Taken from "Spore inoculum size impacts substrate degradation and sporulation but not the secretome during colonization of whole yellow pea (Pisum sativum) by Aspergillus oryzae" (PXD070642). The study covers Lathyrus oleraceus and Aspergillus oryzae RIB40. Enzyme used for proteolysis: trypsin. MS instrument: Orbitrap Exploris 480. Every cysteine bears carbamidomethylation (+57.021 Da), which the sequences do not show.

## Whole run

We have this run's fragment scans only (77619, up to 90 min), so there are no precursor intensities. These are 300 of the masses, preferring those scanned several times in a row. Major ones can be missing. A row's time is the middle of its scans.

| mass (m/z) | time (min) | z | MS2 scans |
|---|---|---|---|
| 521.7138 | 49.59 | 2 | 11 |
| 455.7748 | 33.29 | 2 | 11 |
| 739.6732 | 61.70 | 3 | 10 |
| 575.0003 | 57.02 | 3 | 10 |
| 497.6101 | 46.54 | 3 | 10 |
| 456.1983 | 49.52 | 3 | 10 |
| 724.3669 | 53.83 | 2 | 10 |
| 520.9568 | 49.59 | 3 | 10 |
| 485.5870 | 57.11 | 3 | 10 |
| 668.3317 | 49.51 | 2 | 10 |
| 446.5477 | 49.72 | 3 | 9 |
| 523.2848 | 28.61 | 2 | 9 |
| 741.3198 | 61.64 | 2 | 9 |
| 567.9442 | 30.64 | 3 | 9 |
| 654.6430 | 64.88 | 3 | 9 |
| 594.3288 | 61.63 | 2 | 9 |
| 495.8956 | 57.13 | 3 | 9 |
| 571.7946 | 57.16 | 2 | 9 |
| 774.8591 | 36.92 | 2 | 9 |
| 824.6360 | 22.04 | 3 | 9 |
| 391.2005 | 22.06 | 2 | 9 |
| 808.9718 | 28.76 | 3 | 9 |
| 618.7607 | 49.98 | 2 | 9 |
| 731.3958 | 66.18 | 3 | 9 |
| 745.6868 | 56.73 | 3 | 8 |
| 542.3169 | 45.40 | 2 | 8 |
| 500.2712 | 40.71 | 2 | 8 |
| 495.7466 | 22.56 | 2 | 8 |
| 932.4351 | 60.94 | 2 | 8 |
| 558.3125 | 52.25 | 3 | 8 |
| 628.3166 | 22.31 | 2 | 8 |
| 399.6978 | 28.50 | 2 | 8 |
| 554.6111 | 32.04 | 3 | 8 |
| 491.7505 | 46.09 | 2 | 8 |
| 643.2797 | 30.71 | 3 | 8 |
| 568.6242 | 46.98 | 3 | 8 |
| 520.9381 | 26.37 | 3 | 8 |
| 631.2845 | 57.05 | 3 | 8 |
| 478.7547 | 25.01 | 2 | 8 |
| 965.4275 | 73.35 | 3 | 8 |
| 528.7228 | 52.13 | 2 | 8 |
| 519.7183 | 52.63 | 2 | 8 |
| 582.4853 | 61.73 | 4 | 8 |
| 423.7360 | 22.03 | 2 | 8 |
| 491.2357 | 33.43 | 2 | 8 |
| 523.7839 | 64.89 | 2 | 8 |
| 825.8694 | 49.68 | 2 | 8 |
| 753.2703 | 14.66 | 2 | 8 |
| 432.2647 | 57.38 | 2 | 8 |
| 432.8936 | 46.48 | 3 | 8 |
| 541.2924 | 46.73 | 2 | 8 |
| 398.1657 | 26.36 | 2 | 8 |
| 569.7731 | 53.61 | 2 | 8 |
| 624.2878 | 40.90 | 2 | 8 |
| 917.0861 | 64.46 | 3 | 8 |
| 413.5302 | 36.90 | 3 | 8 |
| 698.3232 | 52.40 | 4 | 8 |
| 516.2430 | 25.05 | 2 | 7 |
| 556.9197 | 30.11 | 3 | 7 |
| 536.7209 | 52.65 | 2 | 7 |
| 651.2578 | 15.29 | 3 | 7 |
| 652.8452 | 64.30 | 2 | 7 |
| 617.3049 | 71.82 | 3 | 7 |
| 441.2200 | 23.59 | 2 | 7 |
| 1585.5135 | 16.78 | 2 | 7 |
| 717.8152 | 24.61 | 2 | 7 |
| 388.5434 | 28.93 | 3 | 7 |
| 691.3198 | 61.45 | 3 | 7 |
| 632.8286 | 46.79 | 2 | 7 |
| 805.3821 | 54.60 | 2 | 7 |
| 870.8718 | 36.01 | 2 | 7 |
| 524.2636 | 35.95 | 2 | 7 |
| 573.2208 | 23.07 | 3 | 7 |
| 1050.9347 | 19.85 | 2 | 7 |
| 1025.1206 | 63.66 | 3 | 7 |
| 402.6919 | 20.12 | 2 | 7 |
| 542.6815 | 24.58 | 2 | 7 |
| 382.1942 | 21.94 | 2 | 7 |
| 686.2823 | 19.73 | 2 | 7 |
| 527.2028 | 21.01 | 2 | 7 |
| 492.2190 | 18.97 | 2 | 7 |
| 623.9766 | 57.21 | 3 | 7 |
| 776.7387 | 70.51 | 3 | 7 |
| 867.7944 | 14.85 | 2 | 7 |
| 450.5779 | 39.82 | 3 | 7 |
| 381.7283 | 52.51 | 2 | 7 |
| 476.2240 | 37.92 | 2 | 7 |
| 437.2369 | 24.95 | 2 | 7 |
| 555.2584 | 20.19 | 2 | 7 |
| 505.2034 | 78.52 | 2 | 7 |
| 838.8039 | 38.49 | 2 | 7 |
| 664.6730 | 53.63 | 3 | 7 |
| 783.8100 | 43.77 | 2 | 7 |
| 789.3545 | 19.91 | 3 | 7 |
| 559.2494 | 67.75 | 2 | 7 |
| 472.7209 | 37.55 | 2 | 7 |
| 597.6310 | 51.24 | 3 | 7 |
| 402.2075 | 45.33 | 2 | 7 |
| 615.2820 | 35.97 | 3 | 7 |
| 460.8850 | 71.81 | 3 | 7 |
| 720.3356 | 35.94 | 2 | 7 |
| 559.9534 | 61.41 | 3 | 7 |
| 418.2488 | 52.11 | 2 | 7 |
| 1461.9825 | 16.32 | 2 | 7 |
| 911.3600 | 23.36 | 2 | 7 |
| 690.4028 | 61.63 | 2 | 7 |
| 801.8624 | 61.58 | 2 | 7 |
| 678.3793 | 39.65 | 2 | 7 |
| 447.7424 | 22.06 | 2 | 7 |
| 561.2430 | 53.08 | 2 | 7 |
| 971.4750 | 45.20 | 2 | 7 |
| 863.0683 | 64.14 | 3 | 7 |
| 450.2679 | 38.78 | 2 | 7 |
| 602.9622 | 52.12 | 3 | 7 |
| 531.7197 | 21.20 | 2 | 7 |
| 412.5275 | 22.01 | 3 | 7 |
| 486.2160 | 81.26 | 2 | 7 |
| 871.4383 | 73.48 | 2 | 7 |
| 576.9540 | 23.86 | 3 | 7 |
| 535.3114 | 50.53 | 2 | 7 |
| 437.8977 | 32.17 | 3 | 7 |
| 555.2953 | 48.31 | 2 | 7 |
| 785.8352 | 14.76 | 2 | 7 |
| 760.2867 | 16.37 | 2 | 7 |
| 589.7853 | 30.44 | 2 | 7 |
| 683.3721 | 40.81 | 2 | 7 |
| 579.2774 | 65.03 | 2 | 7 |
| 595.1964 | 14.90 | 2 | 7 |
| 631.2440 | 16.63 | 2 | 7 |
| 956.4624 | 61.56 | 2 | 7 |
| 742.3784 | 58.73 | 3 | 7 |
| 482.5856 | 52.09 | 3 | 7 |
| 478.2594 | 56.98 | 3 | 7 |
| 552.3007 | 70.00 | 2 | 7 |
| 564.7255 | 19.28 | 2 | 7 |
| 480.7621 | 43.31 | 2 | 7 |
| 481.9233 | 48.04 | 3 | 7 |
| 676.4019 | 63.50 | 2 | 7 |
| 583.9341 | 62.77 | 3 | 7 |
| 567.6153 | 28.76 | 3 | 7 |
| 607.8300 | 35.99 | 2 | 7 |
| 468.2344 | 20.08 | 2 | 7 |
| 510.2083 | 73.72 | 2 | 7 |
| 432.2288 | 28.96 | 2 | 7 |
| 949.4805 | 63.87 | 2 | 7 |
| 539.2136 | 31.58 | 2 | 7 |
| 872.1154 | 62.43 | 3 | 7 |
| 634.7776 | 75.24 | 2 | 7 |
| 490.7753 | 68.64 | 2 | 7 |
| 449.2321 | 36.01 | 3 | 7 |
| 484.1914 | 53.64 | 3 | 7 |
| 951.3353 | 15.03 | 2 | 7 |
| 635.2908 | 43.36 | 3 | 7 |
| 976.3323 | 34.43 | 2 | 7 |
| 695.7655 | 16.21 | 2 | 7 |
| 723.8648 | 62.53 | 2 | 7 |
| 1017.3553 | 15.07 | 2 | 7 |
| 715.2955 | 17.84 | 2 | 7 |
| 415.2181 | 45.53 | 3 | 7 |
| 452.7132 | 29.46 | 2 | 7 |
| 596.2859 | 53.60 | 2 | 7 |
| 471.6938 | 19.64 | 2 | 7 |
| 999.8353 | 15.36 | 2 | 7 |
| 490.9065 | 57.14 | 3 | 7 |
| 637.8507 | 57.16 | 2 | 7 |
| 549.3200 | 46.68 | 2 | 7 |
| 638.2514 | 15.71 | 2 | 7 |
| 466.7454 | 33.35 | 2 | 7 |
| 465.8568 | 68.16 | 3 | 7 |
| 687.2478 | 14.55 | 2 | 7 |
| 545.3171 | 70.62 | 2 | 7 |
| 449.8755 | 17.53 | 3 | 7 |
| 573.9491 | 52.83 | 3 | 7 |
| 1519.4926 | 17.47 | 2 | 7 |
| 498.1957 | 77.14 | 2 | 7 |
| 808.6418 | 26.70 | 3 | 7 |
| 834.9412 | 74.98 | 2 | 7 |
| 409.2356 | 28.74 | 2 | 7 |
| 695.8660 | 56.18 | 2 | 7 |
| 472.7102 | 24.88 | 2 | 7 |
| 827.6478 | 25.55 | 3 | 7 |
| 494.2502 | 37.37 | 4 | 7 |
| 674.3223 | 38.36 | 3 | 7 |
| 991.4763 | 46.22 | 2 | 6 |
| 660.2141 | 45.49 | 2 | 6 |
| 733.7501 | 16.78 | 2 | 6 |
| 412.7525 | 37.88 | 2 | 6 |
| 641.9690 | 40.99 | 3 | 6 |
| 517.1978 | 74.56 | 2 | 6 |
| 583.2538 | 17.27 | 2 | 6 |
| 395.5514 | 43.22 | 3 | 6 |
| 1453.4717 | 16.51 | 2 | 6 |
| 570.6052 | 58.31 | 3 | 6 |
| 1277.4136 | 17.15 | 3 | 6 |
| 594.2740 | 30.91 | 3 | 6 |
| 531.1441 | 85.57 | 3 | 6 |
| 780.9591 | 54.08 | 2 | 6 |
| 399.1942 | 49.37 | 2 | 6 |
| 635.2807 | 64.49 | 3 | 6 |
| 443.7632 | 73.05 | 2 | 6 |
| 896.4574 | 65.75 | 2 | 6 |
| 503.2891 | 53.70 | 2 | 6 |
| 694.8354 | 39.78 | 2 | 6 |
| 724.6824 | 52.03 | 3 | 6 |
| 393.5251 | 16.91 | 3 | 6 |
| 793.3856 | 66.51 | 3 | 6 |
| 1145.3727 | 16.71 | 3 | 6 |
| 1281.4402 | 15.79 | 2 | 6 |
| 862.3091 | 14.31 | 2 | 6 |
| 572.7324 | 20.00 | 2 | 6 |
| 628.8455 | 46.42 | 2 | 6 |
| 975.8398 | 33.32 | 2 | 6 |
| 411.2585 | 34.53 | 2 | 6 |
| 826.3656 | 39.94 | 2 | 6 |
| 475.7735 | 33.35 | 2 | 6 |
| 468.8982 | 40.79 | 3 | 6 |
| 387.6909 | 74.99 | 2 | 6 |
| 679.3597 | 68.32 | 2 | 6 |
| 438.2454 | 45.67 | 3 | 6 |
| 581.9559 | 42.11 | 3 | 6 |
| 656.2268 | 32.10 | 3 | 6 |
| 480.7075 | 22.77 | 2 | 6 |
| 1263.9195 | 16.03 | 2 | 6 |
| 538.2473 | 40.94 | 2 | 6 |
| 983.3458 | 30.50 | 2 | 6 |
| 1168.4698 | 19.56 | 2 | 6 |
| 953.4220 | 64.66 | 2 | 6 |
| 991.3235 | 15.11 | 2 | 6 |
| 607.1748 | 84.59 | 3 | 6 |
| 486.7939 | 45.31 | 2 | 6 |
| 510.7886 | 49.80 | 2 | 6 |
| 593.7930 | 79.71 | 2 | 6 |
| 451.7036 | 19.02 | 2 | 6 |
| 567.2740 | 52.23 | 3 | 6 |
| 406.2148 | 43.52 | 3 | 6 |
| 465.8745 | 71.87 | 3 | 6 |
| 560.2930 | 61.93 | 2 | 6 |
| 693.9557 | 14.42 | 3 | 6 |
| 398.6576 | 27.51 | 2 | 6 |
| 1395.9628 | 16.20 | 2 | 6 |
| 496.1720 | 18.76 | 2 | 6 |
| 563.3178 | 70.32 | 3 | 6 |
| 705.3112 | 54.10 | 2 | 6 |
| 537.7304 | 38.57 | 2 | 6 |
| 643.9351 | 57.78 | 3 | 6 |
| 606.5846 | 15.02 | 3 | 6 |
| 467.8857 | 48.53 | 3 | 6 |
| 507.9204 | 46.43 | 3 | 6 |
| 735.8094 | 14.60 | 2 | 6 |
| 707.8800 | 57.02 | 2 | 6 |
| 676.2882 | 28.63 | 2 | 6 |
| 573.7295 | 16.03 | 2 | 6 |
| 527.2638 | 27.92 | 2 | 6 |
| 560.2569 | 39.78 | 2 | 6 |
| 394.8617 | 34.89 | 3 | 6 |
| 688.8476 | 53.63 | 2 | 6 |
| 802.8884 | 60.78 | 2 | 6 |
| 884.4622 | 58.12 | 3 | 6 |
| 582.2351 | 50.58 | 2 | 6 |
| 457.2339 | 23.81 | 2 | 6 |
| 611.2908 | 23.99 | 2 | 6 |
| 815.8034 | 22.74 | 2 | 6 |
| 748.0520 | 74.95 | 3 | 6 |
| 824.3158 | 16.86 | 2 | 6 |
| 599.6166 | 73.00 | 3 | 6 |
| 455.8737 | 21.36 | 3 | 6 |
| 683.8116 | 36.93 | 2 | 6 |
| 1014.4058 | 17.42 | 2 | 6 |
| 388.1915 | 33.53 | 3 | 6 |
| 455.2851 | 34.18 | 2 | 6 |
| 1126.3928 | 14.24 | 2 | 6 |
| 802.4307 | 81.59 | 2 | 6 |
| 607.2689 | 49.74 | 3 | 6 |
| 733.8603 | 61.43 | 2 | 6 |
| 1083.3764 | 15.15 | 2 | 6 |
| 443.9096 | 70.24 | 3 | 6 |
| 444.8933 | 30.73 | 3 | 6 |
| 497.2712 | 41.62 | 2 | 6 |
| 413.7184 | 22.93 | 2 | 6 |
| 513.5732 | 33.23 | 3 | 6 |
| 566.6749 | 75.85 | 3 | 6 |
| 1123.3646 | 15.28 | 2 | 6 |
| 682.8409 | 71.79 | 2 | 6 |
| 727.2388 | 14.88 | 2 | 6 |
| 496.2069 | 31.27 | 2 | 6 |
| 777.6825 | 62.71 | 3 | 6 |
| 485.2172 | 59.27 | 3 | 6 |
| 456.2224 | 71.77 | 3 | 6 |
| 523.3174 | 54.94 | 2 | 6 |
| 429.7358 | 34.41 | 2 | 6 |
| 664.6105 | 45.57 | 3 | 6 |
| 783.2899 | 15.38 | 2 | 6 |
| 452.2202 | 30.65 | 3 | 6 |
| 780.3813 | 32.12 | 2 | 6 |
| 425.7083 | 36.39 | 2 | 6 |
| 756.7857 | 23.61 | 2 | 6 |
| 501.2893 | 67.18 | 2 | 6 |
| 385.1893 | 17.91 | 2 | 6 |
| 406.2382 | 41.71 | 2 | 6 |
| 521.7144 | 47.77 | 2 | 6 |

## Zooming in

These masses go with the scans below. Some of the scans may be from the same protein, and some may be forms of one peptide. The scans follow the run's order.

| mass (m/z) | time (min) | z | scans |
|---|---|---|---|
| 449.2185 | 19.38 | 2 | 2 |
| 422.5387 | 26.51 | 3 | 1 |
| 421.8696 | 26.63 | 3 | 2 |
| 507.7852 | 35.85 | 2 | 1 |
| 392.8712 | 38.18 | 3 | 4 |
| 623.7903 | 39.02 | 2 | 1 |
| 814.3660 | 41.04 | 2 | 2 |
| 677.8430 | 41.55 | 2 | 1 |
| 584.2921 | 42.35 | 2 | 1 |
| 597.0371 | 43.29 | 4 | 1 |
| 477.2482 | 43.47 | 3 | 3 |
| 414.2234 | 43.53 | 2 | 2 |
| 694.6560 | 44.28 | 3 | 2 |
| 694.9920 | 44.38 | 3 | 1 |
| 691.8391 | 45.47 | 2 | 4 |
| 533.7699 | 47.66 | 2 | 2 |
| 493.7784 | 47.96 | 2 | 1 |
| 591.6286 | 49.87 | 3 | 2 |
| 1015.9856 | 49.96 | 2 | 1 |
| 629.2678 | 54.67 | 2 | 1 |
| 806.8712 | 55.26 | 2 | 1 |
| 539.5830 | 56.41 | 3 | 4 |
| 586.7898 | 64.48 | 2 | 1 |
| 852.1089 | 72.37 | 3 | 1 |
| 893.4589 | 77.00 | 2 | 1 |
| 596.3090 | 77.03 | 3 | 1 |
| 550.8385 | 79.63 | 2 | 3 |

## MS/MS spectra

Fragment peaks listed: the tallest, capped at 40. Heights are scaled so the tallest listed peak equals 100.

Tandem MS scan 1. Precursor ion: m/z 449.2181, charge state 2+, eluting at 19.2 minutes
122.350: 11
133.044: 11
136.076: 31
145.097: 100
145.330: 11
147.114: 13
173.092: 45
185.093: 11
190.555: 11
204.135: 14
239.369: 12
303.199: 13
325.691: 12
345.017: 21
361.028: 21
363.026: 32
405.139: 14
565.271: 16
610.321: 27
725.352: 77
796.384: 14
Match: TADGYSVGK
Estimated confidence: confident
Source protein: Aspergillopepsin-1 (pepA, Q06902)
Identified fragments: 145.097 = a2 | 725.352 = y7 | 173.092 = b2 | 136.076 = immonium Y | 610.321 = y6 | 204.135 = y2 | 796.384 = y8 | 147.114 = y1

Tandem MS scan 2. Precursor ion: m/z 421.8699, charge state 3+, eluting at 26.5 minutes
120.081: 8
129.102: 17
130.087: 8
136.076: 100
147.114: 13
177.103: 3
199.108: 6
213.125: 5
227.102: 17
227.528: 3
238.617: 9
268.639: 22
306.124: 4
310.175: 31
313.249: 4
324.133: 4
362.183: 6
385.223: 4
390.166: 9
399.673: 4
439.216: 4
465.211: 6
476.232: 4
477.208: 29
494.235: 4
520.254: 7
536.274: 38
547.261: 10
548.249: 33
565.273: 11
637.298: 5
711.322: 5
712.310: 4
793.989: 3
Match: QLHDAYPEYK
Estimated confidence: confident
Source protein: Alkaline phosphatase (AO090120000280, Q2U6D9)
Identified fragments: 136.076 = immonium Y | 536.274 = y4 | 548.249 = b5-17 | 310.175 = y2 | 477.208 = b4-17 | 268.639 = y4^2 | 227.102 = int(PE) | 129.102 = y1-18 | 147.114 = y1 | 565.273 = b5 | 547.261 = b5-18 | 390.166 = int(YPE) | 238.617 = b4-18^2 | 130.087 = y1-17 | 199.108 = int(PE-28) | 362.183 = b3-17 | 476.232 = b4-18 | 494.235 = b4 | 439.216 = y3

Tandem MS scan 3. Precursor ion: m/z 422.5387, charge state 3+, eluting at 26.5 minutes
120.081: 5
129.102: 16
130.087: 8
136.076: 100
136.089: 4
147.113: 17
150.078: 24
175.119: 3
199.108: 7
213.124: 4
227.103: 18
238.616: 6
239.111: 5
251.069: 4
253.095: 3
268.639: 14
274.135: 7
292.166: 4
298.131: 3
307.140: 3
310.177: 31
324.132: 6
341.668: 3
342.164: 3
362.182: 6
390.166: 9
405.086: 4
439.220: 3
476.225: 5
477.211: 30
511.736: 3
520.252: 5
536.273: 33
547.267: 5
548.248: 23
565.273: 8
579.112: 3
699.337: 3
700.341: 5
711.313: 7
Match: QLHDAYPEYK via the M+2 peak
Estimated confidence: confident
Source protein: Alkaline phosphatase (AO090120000280, Q2U6D9)
Identified fragments: 136.076 = immonium Y | 536.273 = y4 | 310.177 = y2 | 477.211 = b4-17 | 548.248 = b5-17 | 227.103 = int(PE) | 147.113 = y1 | 129.102 = y1-18 | 268.639 = y4^2 | 390.166 = int(YPE) | 130.087 = y1-17 | 565.273 = b5 | 199.108 = int(PE-28) | 711.313 = b6-17 | 274.135 = b5-18^2 | 324.132 = int(HDA) | 238.616 = b4-18^2 | 362.182 = b3-17 | 239.111 = b4-17^2 | 476.225 = b4-18 | 700.341 = y5 isotope | 547.267 = b5-18 | 292.166 = y2-18 | 439.220 = y3 | 511.736 = y8^2 | 699.337 = y5 | 253.095 = int(HD)

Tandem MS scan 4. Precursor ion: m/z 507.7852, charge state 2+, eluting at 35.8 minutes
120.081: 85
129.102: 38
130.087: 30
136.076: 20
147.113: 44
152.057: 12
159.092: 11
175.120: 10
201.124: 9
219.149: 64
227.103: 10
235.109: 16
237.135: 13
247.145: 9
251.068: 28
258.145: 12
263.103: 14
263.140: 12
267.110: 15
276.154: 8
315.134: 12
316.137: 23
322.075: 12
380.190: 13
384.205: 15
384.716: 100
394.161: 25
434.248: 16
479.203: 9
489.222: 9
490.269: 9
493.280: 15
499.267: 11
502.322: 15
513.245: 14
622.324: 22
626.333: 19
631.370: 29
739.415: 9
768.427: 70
Match: FVHELLEK
Estimated confidence: confident
Source protein: Alkaline phosphatase (AO090120000280, Q2U6D9)
Identified fragments: 384.716 = y6^2 | 120.081 = immonium F | 768.427 = y6 | 219.149 = a2 | 147.113 = y1 | 129.102 = y1-18 | 130.087 = y1-17 | 631.370 = y5 | 626.333 = b5 | 434.248 = y7^2 | 493.280 = int(HELL) | 502.322 = y4 | 267.110 = int(HE) | 384.205 = b3 | 513.245 = b4 | 237.135 = int(VH) | 258.145 = y2-18 | 499.267 = precursor-17^2 | 739.415 = b6 | 247.145 = b2 | 276.154 = y2

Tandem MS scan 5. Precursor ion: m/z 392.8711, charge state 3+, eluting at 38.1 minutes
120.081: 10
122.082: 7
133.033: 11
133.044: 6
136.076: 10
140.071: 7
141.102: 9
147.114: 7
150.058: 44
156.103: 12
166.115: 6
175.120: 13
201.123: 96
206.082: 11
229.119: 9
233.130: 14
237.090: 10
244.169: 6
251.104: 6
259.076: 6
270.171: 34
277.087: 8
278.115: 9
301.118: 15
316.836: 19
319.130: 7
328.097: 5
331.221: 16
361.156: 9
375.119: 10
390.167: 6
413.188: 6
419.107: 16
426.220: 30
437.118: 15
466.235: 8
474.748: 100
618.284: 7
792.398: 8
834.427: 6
Match: DIPYEIDRR
Estimated confidence: confident
Source protein: Alkaline phosphatase (AO090120000280, Q2U6D9)
Identified fragments: 474.748 = y7^2 | 201.123 = a2 | 426.220 = y6^2 | 316.836 = y7^3 | 331.221 = y2 | 175.120 = y1 | 136.076 = immonium Y | 229.119 = b2 | 466.235 = y7-17^2 | 618.284 = b5 | 834.427 = y6-17 | 166.115 = y2^2 | 390.167 = int(PYE)

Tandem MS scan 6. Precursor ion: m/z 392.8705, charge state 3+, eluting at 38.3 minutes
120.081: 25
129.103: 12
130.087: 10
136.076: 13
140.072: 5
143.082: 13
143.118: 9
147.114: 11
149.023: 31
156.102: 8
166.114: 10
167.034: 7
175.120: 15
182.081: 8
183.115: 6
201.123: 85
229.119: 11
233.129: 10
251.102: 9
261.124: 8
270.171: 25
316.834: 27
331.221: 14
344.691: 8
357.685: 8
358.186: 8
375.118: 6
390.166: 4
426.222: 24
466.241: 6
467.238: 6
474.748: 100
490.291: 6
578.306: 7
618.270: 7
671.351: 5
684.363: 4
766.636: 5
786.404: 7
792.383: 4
Same precursor as scan 5 and at about the same time. Recurring here: that scan's b2, b5, y1, y2, y2^2, y6^2, y7^2 and y7^3.
Match: DIPYEIDRR
Estimated confidence: confident
Source protein: Alkaline phosphatase (AO090120000280, Q2U6D9)
Identified fragments: 474.748 = y7^2 | 201.123 = a2 | 316.834 = y7^3 | 426.222 = y6^2 | 175.120 = y1 | 331.221 = y2 | 136.076 = immonium Y | 229.119 = b2 | 233.129 = int(PY-28) | 166.114 = y2^2 | 261.124 = int(PY) | 344.691 = y5^2 | 618.270 = b5 | 466.241 = y7-17^2 | 671.351 = y5-17 | 390.166 = int(PYE)

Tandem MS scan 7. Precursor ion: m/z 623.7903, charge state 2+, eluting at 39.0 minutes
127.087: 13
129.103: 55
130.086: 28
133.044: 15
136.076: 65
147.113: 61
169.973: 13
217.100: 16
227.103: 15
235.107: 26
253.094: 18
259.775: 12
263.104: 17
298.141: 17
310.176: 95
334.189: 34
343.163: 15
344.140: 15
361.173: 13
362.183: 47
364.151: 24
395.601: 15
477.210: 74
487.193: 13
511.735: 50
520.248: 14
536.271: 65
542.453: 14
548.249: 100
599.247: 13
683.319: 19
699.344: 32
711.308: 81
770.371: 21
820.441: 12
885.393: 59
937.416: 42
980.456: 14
Relative to scan 2, this peptide measures about 17.02 Da lighter. Recurring here: that scan's y1, y2 and y4. Shifted by that mass: scan 2's b4 to 477.210, b5 to 548.249.
Match: [Gln->pyro-Glu]-QLHDAYPEYK
Estimated confidence: confident
Source protein: Alkaline phosphatase (AO090120000280, Q2U6D9)
Identified fragments: 548.249 = b5 | 310.176 = y2 | 711.308 = b6 | 477.210 = b4 | 536.271 = y4 | 136.076 = immonium Y | 147.113 = y1 | 885.393 = y7 | 129.103 = y1-18 | 511.735 = y8^2 | 362.183 = b3 | 937.416 = b8 | 334.189 = a3 | 699.344 = y5 | 130.086 = y1-17 | 235.107 = int(AY) | 770.371 = y6 | 683.319 = a6 | 253.094 = int(HD) | 227.103 = int(PE) | 520.248 = a5 | 487.193 = int(HDAY)

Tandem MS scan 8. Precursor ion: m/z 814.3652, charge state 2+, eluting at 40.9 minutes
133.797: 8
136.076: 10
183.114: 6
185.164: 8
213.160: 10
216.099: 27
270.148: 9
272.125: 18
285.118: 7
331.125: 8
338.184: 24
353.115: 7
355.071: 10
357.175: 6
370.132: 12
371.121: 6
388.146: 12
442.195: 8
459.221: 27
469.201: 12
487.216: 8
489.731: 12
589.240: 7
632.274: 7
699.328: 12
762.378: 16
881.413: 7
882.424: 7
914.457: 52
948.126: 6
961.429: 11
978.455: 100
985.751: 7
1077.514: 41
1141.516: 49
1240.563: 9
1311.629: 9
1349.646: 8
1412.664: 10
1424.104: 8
Match: SQDGVYPSLEEM[Oxidation]TR
Estimated confidence: fairly confident
Source protein: Alkaline phosphatase (AO090120000280, Q2U6D9)
Identified fragments: 978.455 = y8 | 914.457 = y8-64 | 1141.516 = y9 | 216.099 = b2 | 459.221 = a5 | 272.125 = int(DGV) | 370.132 = b4-18 | 469.201 = b5-18 | 388.146 = b4 | 489.731 = y8^2 | 961.429 = y8-17 | 136.076 = immonium Y | 331.125 = b3 | 487.216 = b5 | 632.274 = b6-18 | 882.424 = y7 isotope | 881.413 = y7 | 371.121 = b4-17

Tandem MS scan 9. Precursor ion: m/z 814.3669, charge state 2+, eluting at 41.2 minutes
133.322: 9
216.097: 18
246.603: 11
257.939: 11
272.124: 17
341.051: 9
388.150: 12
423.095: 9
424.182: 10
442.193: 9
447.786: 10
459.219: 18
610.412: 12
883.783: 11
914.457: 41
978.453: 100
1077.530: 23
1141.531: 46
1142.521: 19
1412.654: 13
Same precursor as scan 8 and at about the same time. Shared peaks include that scan's b2, b4, y8 and y9.
Match: SQDGVYPSLEEM[Oxidation]TR
Estimated confidence: fairly confident
Source protein: Alkaline phosphatase (AO090120000280, Q2U6D9)
Identified fragments: 978.453 = y8 | 1141.531 = y9 | 1077.530 = y9-64 | 216.097 = b2 | 272.124 = int(DGV) | 1412.654 = y12 | 388.150 = b4

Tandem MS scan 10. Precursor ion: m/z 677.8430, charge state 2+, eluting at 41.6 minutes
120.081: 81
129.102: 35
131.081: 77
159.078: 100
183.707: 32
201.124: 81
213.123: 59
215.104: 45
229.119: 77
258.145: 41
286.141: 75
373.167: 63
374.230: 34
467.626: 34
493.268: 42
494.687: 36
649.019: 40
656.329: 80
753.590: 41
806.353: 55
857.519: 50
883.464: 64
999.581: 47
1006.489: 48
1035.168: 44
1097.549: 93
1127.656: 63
Match: SAVDVNIYASSTK
Estimated confidence: confident
Source protein: Alkaline phosphatase (AO090120000280, Q2U6D9)
Identified fragments: 159.078 = b2 | 1097.549 = y10 | 656.329 = y6 | 131.081 = a2 | 286.141 = int(AVD) | 883.464 = y8 | 373.167 = b4 | 493.268 = y5 | 258.145 = b3 | 129.102 = y1-18

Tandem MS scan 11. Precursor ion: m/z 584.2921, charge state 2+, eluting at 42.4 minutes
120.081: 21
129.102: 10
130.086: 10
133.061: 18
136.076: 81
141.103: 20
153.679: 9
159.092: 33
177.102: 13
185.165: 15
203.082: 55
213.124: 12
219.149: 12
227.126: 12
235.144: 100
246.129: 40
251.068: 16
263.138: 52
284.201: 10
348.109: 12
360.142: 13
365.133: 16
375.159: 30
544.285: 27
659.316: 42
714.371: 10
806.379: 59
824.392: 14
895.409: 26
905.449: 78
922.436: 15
Match: YVVFDSQGPR
Estimated confidence: fairly confident
Source protein: Aspergillopepsin-1 (pepA, Q06902)
Identified fragments: 235.144 = a2 | 136.076 = immonium Y | 905.449 = y8 | 806.379 = y7 | 263.138 = b2 | 659.316 = y6 | 544.285 = y5 | 120.081 = immonium F

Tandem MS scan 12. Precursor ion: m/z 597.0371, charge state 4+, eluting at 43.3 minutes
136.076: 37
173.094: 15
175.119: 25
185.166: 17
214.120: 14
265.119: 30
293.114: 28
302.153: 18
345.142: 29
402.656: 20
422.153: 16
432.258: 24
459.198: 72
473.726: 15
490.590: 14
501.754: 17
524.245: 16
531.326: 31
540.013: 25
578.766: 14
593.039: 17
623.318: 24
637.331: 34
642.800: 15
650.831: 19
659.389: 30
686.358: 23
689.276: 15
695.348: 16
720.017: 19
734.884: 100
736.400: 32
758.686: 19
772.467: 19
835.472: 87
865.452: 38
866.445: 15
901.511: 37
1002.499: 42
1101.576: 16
Match: IDHAGHGNDPAAQVHEVLAYDR
Estimated confidence: confident
Source protein: Alkaline phosphatase (AO090120000280, Q2U6D9)
Identified fragments: 734.884 = y13^2 | 459.198 = b9^2 | 1002.499 = y8 | 865.452 = y7 | 136.076 = immonium Y | 637.331 = y5 | 736.400 = y6 | 175.119 = y1 | 540.013 = y20^4 | 686.358 = y12^2 | 650.831 = y11^2 | 501.754 = y8^2 | 1101.576 = y9 | 524.245 = y4 | 642.800 = b13^2 | 578.766 = b12^2
Further peaks fit a co-eluting peptide: YEELQVTVGR, charge 2, m/z 597.31; its peaks: 293.114 = b2 | 432.258 = y4 | 531.326 = y5 | 659.389 = y6 | 772.467 = y7 | 901.511 = y8

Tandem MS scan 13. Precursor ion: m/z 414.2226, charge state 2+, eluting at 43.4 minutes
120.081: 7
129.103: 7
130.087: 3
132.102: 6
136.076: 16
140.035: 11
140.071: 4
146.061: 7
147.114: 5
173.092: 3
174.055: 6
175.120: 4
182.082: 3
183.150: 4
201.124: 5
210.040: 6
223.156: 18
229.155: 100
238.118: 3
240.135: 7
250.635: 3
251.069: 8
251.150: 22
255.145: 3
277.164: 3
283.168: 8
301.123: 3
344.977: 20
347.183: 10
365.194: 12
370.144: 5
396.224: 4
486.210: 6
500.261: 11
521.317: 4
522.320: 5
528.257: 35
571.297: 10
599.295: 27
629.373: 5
Match: HINYAPL
Estimated confidence: fairly confident
Source protein: Aspergillopepsin-1 (pepA, Q06902)
Identified fragments: 229.155 = y2 | 528.257 = b4 | 599.295 = b5 | 251.150 = b2 | 223.156 = a2 | 136.076 = immonium Y | 365.194 = b3 | 500.261 = a4 | 347.183 = b3-18 | 571.297 = a5 | 132.102 = y1

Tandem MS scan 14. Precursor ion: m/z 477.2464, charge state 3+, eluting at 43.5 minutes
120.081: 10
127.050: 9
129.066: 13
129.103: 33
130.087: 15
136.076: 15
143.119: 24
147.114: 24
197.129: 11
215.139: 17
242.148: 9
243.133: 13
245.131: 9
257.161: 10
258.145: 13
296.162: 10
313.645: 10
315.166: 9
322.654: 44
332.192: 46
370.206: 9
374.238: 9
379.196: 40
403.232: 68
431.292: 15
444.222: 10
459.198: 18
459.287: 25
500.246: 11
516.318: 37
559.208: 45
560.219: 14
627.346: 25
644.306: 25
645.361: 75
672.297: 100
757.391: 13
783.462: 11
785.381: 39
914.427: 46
Match: GDDRDLIEIAGQK
Estimated confidence: confident
Source protein: Alkaline phosphatase (AO090120000280, Q2U6D9)
Identified fragments: 672.297 = b6 | 645.361 = y6 | 403.232 = y4 | 332.192 = y3 | 914.427 = b8 | 559.208 = b5 | 785.381 = b7 | 516.318 = y5 | 129.103 = y1-18 | 644.306 = a6 | 627.346 = y6-18 | 147.114 = y1 | 215.139 = int(IE-28) | 130.087 = y1-17 | 243.133 = int(IE) | 757.391 = a7 | 129.066 = int(AG) | 258.145 = y2-17 | 500.246 = int(DRDL) | 257.161 = y2-18 | 315.166 = y3-17

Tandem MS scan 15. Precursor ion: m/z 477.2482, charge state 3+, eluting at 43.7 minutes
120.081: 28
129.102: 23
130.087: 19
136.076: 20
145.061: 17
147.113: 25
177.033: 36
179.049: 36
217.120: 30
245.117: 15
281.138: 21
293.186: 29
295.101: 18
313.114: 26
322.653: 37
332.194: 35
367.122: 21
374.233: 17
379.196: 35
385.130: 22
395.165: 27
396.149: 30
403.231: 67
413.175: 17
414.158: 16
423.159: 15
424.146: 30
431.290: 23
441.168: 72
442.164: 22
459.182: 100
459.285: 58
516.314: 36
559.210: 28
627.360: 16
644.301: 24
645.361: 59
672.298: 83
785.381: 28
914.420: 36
Same precursor as scan 14 and at about the same time. Recurring here: that scan's b6, b7, b8, y1, y3, y4, y5 and y6.
Match: GDDRDLIEIAGQK
Estimated confidence: confident
Source protein: Alkaline phosphatase (AO090120000280, Q2U6D9)
Identified fragments: 672.298 = b6 | 403.231 = y4 | 645.361 = y6 | 516.314 = y5 | 914.420 = b8 | 332.194 = y3 | 559.210 = b5 | 785.381 = b7 | 147.113 = y1 | 644.301 = a6 | 129.102 = y1-18 | 130.087 = y1-17 | 145.061 = a2

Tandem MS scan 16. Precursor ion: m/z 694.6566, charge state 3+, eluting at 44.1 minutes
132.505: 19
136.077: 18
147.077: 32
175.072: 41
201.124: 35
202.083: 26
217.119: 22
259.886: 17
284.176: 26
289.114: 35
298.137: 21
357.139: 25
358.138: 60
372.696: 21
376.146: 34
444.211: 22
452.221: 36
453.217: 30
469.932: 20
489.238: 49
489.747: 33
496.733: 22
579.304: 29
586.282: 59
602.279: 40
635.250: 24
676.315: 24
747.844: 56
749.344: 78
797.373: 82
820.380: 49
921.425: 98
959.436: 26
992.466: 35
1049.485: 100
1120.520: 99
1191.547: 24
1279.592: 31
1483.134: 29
Match: SSNSLVTDSAAGATAFSCAHK
Estimated confidence: confident
Source protein: Alkaline phosphatase (AO090120000280, Q2U6D9)
Identified fragments: 1049.485 = y10 | 1120.520 = y11 | 921.425 = y8 | 797.373 = y16^2 | 749.344 = y6 | 358.138 = b4-18 | 747.844 = y15^2 | 820.380 = y7 | 489.238 = b5 | 175.072 = b2 | 602.279 = y5 | 289.114 = b3 | 992.466 = y9 | 201.124 = int(SL) | 376.146 = b4 | 147.077 = a2 | 959.436 = b20-18^2 | 202.083 = int(SN) | 284.176 = y2 | 1191.547 = y12 | 496.733 = y9^2

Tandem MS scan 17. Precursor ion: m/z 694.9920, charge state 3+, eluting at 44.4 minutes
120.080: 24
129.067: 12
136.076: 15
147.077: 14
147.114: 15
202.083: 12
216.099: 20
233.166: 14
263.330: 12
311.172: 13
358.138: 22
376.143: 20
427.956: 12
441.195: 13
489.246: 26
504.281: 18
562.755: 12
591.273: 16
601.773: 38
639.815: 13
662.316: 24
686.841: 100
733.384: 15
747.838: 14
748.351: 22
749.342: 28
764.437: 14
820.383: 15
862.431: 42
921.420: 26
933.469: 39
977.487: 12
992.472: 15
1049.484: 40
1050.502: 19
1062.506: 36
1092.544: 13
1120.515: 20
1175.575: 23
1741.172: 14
Match: SSNSLVTDSAAGATAFSCAHK via the M+1 peak
Estimated confidence: fairly confident
Source protein: Alkaline phosphatase (AO090120000280, Q2U6D9)
Identified fragments: 1049.484 = y10 | 749.342 = y6 | 921.420 = y8 | 120.080 = immonium F | 358.138 = b4-18 | 1120.515 = y11 | 376.143 = b4 | 820.383 = y7 | 992.472 = y9 | 147.114 = y1 | 747.838 = y15^2 | 147.077 = a2

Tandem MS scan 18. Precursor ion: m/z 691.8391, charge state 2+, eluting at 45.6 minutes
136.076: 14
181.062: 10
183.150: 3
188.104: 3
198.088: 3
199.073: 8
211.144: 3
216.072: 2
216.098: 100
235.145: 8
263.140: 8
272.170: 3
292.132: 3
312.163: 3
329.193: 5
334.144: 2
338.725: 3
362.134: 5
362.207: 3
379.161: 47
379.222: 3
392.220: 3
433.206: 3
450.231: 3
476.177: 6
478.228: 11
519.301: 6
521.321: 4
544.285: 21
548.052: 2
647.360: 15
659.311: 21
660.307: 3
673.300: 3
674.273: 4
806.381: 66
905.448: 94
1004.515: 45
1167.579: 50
Against scan 11, this peptide measures about 215.09 Da heavier. Recurring here: scan 11's y5, y6, y7 and y8. Moved by the same mass: that scan's b2 to 478.228 (b4 here).
Match: SQYVVFDSQGPR
Estimated confidence: confident
Source protein: Aspergillopepsin-1 (pepA, Q06902)
Identified fragments: 216.098 = b2 | 905.448 = y8 | 806.381 = y7 | 1167.579 = y10 | 379.161 = b3 | 1004.515 = y9 | 659.311 = y6 | 544.285 = y5 | 136.076 = immonium Y | 478.228 = b4 | 263.140 = int(YV) | 235.145 = int(YV-28) | 199.073 = b2-17 | 329.193 = y3 | 362.134 = b3-17 | 362.207 = int(YVV) | 198.088 = b2-18 | 188.104 = a2 | 272.170 = y2 | 312.163 = y3-17

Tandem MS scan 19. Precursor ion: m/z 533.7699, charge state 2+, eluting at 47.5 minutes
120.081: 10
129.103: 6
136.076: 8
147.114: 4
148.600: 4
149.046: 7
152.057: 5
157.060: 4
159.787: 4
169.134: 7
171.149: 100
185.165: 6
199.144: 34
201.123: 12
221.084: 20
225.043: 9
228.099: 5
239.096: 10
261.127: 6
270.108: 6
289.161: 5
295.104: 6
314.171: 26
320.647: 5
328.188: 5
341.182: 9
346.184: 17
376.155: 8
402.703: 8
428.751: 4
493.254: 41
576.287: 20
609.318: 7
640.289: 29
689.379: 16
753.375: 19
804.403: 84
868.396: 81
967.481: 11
Match: VVDLM[Oxidation]FGGGR
Estimated confidence: confident
Source protein: Alkaline phosphatase (AO090120000280, Q2U6D9)
Identified fragments: 171.149 = a2 | 804.403 = y8-64 | 868.396 = y8 | 493.254 = y5 | 199.144 = b2 | 640.289 = y6 | 314.171 = b3 | 576.287 = y6-64 | 753.375 = y7 | 346.184 = y4 | 120.081 = immonium F | 376.155 = int(DLM[Oxidation]) | 261.127 = int(LM[Oxidation]) | 320.647 = y6^2 | 328.188 = int(VDL) | 289.161 = y3

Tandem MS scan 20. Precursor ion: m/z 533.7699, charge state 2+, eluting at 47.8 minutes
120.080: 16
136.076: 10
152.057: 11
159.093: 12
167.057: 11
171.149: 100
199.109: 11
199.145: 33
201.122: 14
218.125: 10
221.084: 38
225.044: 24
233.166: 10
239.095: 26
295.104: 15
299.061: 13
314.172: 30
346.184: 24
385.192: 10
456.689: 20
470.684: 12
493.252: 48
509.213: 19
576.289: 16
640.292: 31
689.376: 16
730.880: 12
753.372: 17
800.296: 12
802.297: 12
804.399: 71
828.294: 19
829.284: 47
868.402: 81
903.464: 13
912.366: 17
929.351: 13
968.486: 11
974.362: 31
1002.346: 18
Same precursor as scan 19 and at about the same time. Recurring here: that scan's b2, b3, y4, y5, y6, y7 and y8.
Match: VVDLM[Oxidation]FGGGR
Estimated confidence: confident
Source protein: Alkaline phosphatase (AO090120000280, Q2U6D9)
Identified fragments: 171.149 = a2 | 868.402 = y8 | 804.399 = y8-64 | 493.252 = y5 | 199.145 = b2 | 640.292 = y6 | 314.172 = b3 | 346.184 = y4 | 753.372 = y7 | 576.289 = y6-64 | 689.376 = y7-64 | 120.080 = immonium F

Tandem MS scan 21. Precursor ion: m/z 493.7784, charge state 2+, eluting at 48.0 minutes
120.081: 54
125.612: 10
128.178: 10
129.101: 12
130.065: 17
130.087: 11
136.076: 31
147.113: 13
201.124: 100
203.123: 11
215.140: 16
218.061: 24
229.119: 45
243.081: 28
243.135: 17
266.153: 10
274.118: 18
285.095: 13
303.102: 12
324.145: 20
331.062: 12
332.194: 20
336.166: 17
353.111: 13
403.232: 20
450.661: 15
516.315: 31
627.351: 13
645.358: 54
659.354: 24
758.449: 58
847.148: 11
Relative to scan 14, the neutral mass is about 443.18 Da lighter. Recurring here: scan 14's y1, y3, y4, y5 and y6. Shifted by that mass: that scan's b6 to 229.119 (b2 here).
Match: DLIEIAGQK
Estimated confidence: confident
Source protein: Alkaline phosphatase (AO090120000280, Q2U6D9)
Identified fragments: 201.124 = a2 | 758.449 = y7 | 645.358 = y6 | 229.119 = b2 | 516.315 = y5 | 403.232 = y4 | 332.194 = y3 | 243.135 = int(IE) | 215.140 = int(IE-28) | 627.351 = y6-18 | 147.113 = y1 | 129.101 = y1-18 | 130.087 = y1-17

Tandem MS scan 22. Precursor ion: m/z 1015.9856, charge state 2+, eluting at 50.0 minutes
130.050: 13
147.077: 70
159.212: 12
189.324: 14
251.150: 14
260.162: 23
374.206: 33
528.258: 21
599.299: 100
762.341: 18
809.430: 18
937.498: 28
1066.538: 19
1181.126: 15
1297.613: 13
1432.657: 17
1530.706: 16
Against scan 13, the neutral mass is about 1203.53 Da heavier. The peaks in common include that scan's b2, b4 and b5. Moved by the same mass: that scan's y2 to 1432.657 (y14 here).
Match: HINYAPLQEGSSTCVGGIQ
Estimated confidence: confident
Source protein: Aspergillopepsin-1 (pepA, Q06902)
Identified fragments: 599.299 = b5 | 147.077 = y1 | 374.206 = y4 | 937.498 = b8 | 260.162 = y2 | 528.258 = b4 | 1066.538 = b9 | 809.430 = b7 | 1432.657 = y14 | 251.150 = b2 | 1297.613 = b12 | 130.050 = y1-17

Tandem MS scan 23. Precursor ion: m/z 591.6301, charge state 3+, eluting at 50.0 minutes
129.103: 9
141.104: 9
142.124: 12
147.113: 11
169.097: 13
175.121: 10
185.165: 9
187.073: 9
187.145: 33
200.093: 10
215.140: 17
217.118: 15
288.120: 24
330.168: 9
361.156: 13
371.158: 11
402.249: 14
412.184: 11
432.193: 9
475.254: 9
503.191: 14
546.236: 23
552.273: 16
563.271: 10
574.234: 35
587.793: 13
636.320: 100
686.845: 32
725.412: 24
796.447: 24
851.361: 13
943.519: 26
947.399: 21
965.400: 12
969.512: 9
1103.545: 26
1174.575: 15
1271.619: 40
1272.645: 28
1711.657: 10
Match: ITDATPACFASHVNLR
Estimated confidence: confident
Source protein: Alkaline phosphatase (AO090120000280, Q2U6D9)
Identified fragments: 636.320 = y11^2 | 1271.619 = y11 | 187.145 = a2 | 686.845 = y12^2 | 1103.545 = y9 | 943.519 = y8 | 288.120 = int(TDA) | 796.447 = y7 | 725.412 = y6 | 215.140 = b2 | 552.273 = y9^2 | 1174.575 = y10 | 402.249 = y3 | 169.097 = int(PA) | 587.793 = y10^2 | 175.121 = y1 | 187.073 = int(DA) | 330.168 = b3 | 141.104 = int(PA-28)

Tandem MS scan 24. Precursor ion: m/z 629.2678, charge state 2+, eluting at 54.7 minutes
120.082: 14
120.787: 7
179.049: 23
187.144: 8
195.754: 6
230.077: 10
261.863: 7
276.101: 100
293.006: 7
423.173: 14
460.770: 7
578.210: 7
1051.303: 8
Match: NDASAGGYVFPC
Estimated confidence: leaning
Source protein: Aspergillopepsin-1 (pepA, Q06902), if the peptide is right
Identified fragments: 276.101 = y2 | 179.049 = y1 | 423.173 = y3 | 120.082 = immonium F | 230.077 = b2

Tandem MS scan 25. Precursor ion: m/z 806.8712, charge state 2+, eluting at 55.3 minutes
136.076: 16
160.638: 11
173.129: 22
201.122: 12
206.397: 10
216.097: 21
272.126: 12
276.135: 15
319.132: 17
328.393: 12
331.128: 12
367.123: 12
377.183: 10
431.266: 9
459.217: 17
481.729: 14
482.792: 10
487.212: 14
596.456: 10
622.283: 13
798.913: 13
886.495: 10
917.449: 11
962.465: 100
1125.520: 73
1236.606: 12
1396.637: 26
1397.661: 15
Match: SQDGVYPSLEEMTR via the M+1 peak
Estimated confidence: fairly confident
Source protein: Alkaline phosphatase (AO090120000280, Q2U6D9)
Identified fragments: 962.465 = y8 | 1125.520 = y9 | 1396.637 = y12 | 173.129 = int(SL-28) | 216.097 = b2 | 459.217 = a5 | 136.076 = immonium Y | 481.729 = y8^2 | 487.212 = b5 | 201.122 = int(SL) | 272.126 = int(DGV) | 331.128 = b3

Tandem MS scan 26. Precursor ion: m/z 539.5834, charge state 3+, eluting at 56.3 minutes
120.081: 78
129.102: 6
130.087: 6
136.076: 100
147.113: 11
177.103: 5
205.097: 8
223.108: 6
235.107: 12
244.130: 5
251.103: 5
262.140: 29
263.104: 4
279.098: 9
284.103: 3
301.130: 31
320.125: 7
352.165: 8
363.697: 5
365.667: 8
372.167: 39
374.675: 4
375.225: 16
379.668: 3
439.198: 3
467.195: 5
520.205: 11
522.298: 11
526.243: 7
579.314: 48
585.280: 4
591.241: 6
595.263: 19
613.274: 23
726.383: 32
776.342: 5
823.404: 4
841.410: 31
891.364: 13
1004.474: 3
Match: YHAPGSYDFGFIDK
Estimated confidence: confident
Source protein: Aspergillopepsin-1 (pepA, Q06902)
Identified fragments: 136.076 = immonium Y | 120.081 = immonium F | 579.314 = y5 | 372.167 = b3 | 726.383 = y6 | 841.410 = y7 | 301.130 = b2 | 262.140 = y2 | 613.274 = b6 | 595.263 = b6-18 | 375.225 = y3 | 891.364 = b8 | 235.107 = int(DF-28) | 147.113 = y1 | 522.298 = y4 | 520.205 = int(PGSYD) | 279.098 = int(YD) | 205.097 = int(FG) | 352.165 = int(FGF) | 320.125 = int(DFG) | 526.243 = b5 | 129.102 = y1-18 | 130.087 = y1-17 | 223.108 = int(SY-28) | 177.103 = int(FG-28) | 776.342 = b7 | 467.195 = int(DFGF) | 244.130 = y2-18 | 251.103 = int(SY) | 363.697 = y6^2 | 823.404 = y7-18 | 263.104 = int(DF) | 585.280 = a6 | 1004.474 = y8 | 379.668 = b7-18^2

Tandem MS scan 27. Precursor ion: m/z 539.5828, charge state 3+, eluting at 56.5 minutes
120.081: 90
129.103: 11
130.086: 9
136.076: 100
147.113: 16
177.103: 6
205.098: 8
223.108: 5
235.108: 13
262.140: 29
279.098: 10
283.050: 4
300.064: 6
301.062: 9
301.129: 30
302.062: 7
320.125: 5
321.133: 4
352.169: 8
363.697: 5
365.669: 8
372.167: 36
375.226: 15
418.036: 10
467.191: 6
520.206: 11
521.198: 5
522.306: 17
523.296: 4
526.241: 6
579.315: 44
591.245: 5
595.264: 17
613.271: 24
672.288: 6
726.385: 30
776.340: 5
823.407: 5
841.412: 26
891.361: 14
The same precursor as scan 26 and at about the same time. Recurring here: that scan's b8, y1, y2, y3, y5, y6, y6^2 and y7.
Match: YHAPGSYDFGFIDK
Estimated confidence: confident
Source protein: Aspergillopepsin-1 (pepA, Q06902)
Identified fragments: 136.076 = immonium Y | 120.081 = immonium F | 579.315 = y5 | 372.167 = b3 | 301.129 = b2 | 726.385 = y6 | 262.140 = y2 | 841.412 = y7 | 613.271 = b6 | 595.264 = b6-18 | 147.113 = y1 | 375.226 = y3 | 891.361 = b8 | 520.206 = int(PGSYD) | 129.103 = y1-18 | 279.098 = int(YD) | 130.086 = y1-17 | 205.098 = int(FG) | 352.169 = int(FGF) | 177.103 = int(FG-28) | 467.191 = int(DFGF) | 526.241 = b5 | 776.340 = b7 | 320.125 = int(DFG) | 823.407 = y7-18 | 363.697 = y6^2

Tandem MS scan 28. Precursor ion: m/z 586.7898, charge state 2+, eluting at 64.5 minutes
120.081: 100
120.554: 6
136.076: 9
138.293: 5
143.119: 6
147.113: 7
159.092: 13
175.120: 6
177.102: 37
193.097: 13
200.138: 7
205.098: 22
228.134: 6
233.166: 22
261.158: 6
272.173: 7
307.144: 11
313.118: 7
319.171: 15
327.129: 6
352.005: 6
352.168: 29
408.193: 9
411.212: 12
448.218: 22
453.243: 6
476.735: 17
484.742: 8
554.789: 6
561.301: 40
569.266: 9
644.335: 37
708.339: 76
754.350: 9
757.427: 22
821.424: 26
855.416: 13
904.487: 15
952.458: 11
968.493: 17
Match: GFFIM[Oxidation]IEGSR
Estimated confidence: confident
Source protein: Alkaline phosphatase (AO090120000280, Q2U6D9)
Identified fragments: 120.081 = immonium F | 708.339 = y6 | 561.301 = y5 | 177.102 = a2 | 644.335 = y6-64 | 352.168 = b3 | 821.424 = y7 | 205.098 = b2 | 448.218 = y4 | 757.427 = y7-64 | 968.493 = y8 | 904.487 = y8-64 | 319.171 = y3 | 411.212 = y7^2 | 175.120 = y1

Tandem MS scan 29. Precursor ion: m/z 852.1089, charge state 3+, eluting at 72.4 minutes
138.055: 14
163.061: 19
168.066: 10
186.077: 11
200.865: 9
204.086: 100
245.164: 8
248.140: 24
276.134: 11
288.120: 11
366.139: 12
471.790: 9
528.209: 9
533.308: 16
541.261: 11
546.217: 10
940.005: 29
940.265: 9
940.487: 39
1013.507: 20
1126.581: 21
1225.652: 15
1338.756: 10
Match: QFTEGLPVDQTLVLDDHIIGTSR
Estimated confidence: fairly confident
Source protein: Alkaline phosphatase (AO090120000280, Q2U6D9)
Identified fragments: 940.005 = y17^2 | 248.140 = a2 | 1126.581 = y10 | 1013.507 = y9 | 533.308 = y5 | 1225.652 = y11 | 276.134 = b2 | 541.261 = int(PVDQT) | 288.120 = int(TEG) | 546.217 = b5-17 | 1338.756 = y12

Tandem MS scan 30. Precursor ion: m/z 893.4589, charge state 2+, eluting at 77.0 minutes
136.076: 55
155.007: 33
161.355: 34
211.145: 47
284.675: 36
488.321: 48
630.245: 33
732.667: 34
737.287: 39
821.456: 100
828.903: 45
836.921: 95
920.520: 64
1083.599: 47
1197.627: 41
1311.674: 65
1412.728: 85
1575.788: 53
Match: LPYTNNYVFADIISR
Estimated confidence: confident
Source protein: Alkaline phosphatase (AO090120000280, Q2U6D9)
Identified fragments: 821.456 = y7 | 836.921 = y14^2 | 1412.728 = y12 | 1311.674 = y11 | 920.520 = y8 | 136.076 = immonium Y | 1575.788 = y13 | 488.321 = y4 | 211.145 = b2 | 1083.599 = y9 | 1197.627 = y10

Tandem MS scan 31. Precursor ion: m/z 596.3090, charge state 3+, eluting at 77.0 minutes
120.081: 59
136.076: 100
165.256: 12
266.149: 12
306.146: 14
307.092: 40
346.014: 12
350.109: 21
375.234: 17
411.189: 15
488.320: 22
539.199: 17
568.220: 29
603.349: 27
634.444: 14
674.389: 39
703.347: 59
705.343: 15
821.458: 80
Match: LPYTNNYVFADIISR via the M+1 peak
Estimated confidence: fairly confident
Source protein: Alkaline phosphatase (AO090120000280, Q2U6D9)
Identified fragments: 136.076 = immonium Y | 821.458 = y7 | 703.347 = b6 | 120.081 = immonium F | 674.389 = y6 | 603.349 = y5 | 488.320 = y4 | 375.234 = y3

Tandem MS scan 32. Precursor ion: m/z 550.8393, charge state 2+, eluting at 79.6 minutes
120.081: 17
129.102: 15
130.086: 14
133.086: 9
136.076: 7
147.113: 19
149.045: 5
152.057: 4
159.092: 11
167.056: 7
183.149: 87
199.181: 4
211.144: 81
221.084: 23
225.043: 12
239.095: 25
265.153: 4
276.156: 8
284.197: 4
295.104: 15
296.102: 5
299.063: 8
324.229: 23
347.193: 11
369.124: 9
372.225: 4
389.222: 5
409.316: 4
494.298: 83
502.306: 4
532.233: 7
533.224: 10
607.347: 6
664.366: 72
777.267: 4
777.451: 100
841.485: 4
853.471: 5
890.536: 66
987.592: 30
Match: LPLLGLFAEK
Estimated confidence: confident
Source protein: Alkaline phosphatase (AO090120000280, Q2U6D9)
Identified fragments: 777.451 = y7 | 183.149 = a2 | 494.298 = y9^2 | 211.144 = b2 | 664.366 = y6 | 890.536 = y8 | 987.592 = y9 | 324.229 = b3 | 147.113 = y1 | 120.081 = immonium F | 129.102 = y1-18 | 130.086 = y1-17 | 347.193 = y3 | 276.156 = y2 | 607.347 = y5 | 389.222 = int(GLFA) | 284.197 = int(LLG)

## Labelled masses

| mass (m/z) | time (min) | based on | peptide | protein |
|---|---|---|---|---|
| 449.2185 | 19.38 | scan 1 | TADGYSVGK | pepA |
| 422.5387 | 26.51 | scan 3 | QLHDAYPEYK via the M+2 peak | Alkaline phosphatase (Q2U6D9) |
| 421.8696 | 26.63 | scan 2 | QLHDAYPEYK | Alkaline phosphatase (Q2U6D9) |
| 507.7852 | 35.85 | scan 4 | FVHELLEK | Alkaline phosphatase (Q2U6D9) |
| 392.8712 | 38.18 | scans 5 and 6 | DIPYEIDRR | Alkaline phosphatase (Q2U6D9) |
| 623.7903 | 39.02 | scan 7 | [Gln->pyro-Glu]-QLHDAYPEYK | Alkaline phosphatase (Q2U6D9) |
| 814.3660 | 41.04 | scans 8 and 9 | SQDGVYPSLEEM[Oxidation]TR | Alkaline phosphatase (Q2U6D9) |
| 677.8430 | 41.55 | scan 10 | SAVDVNIYASSTK | Alkaline phosphatase (Q2U6D9) |
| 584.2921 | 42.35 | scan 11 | YVVFDSQGPR | pepA |
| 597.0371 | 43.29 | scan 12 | IDHAGHGNDPAAQVHEVLAYDR | Alkaline phosphatase (Q2U6D9) |
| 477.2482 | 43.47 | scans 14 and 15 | GDDRDLIEIAGQK | Alkaline phosphatase (Q2U6D9) |
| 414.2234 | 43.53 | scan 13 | HINYAPL | pepA |
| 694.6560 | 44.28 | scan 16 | SSNSLVTDSAAGATAFSCAHK | Alkaline phosphatase (Q2U6D9) |
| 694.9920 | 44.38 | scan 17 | SSNSLVTDSAAGATAFSCAHK via the M+1 peak | Alkaline phosphatase (Q2U6D9) |
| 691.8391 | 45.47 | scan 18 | SQYVVFDSQGPR | pepA |
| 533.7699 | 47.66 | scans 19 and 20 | VVDLM[Oxidation]FGGGR | Alkaline phosphatase (Q2U6D9) |
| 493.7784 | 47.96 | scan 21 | DLIEIAGQK | Alkaline phosphatase (Q2U6D9) |
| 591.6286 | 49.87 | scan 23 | ITDATPACFASHVNLR | Alkaline phosphatase (Q2U6D9) |
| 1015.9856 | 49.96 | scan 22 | HINYAPLQEGSSTCVGGIQ | pepA |
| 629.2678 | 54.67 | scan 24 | NDASAGGYVFPC (uncertain) | pepA, if the peptide is right |
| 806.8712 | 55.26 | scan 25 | SQDGVYPSLEEMTR via the M+1 peak | Alkaline phosphatase (Q2U6D9) |
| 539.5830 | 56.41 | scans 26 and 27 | YHAPGSYDFGFIDK | pepA |
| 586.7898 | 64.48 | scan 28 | GFFIM[Oxidation]IEGSR | Alkaline phosphatase (Q2U6D9) |
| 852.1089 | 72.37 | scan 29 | QFTEGLPVDQTLVLDDHIIGTSR | Alkaline phosphatase (Q2U6D9) |
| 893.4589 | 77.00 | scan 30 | LPYTNNYVFADIISR | Alkaline phosphatase (Q2U6D9) |
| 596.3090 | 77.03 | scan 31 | LPYTNNYVFADIISR via the M+1 peak | Alkaline phosphatase (Q2U6D9) |
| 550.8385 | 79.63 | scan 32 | LPLLGLFAEK | Alkaline phosphatase (Q2U6D9) |

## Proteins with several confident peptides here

- Scans 1, 11, 13, 18, 22, 26 and 27: 6 peptides of Aspergillopepsin-1 (pepA, Q06902). These scans cover residues 237-250, 272-280, 351-369 and 386-397 of its 404 residues. Scan 24 may belong here too.
- Scans 2, 3, 4, 5, 6, 7, 8, 9, 10, 12, 14, 15, 16, 17, 19, 20, 21, 23, 25, 28, 29, 30, 31 and 32: 15 peptides of Alkaline phosphatase (AO090120000280, Q2U6D9). These scans cover residues 116-138, 141-161, 198-213, 232-241, 255-267, 289-321, 337-368, 402-411, 447-454, 474-488 and 500-512 of its 606 residues.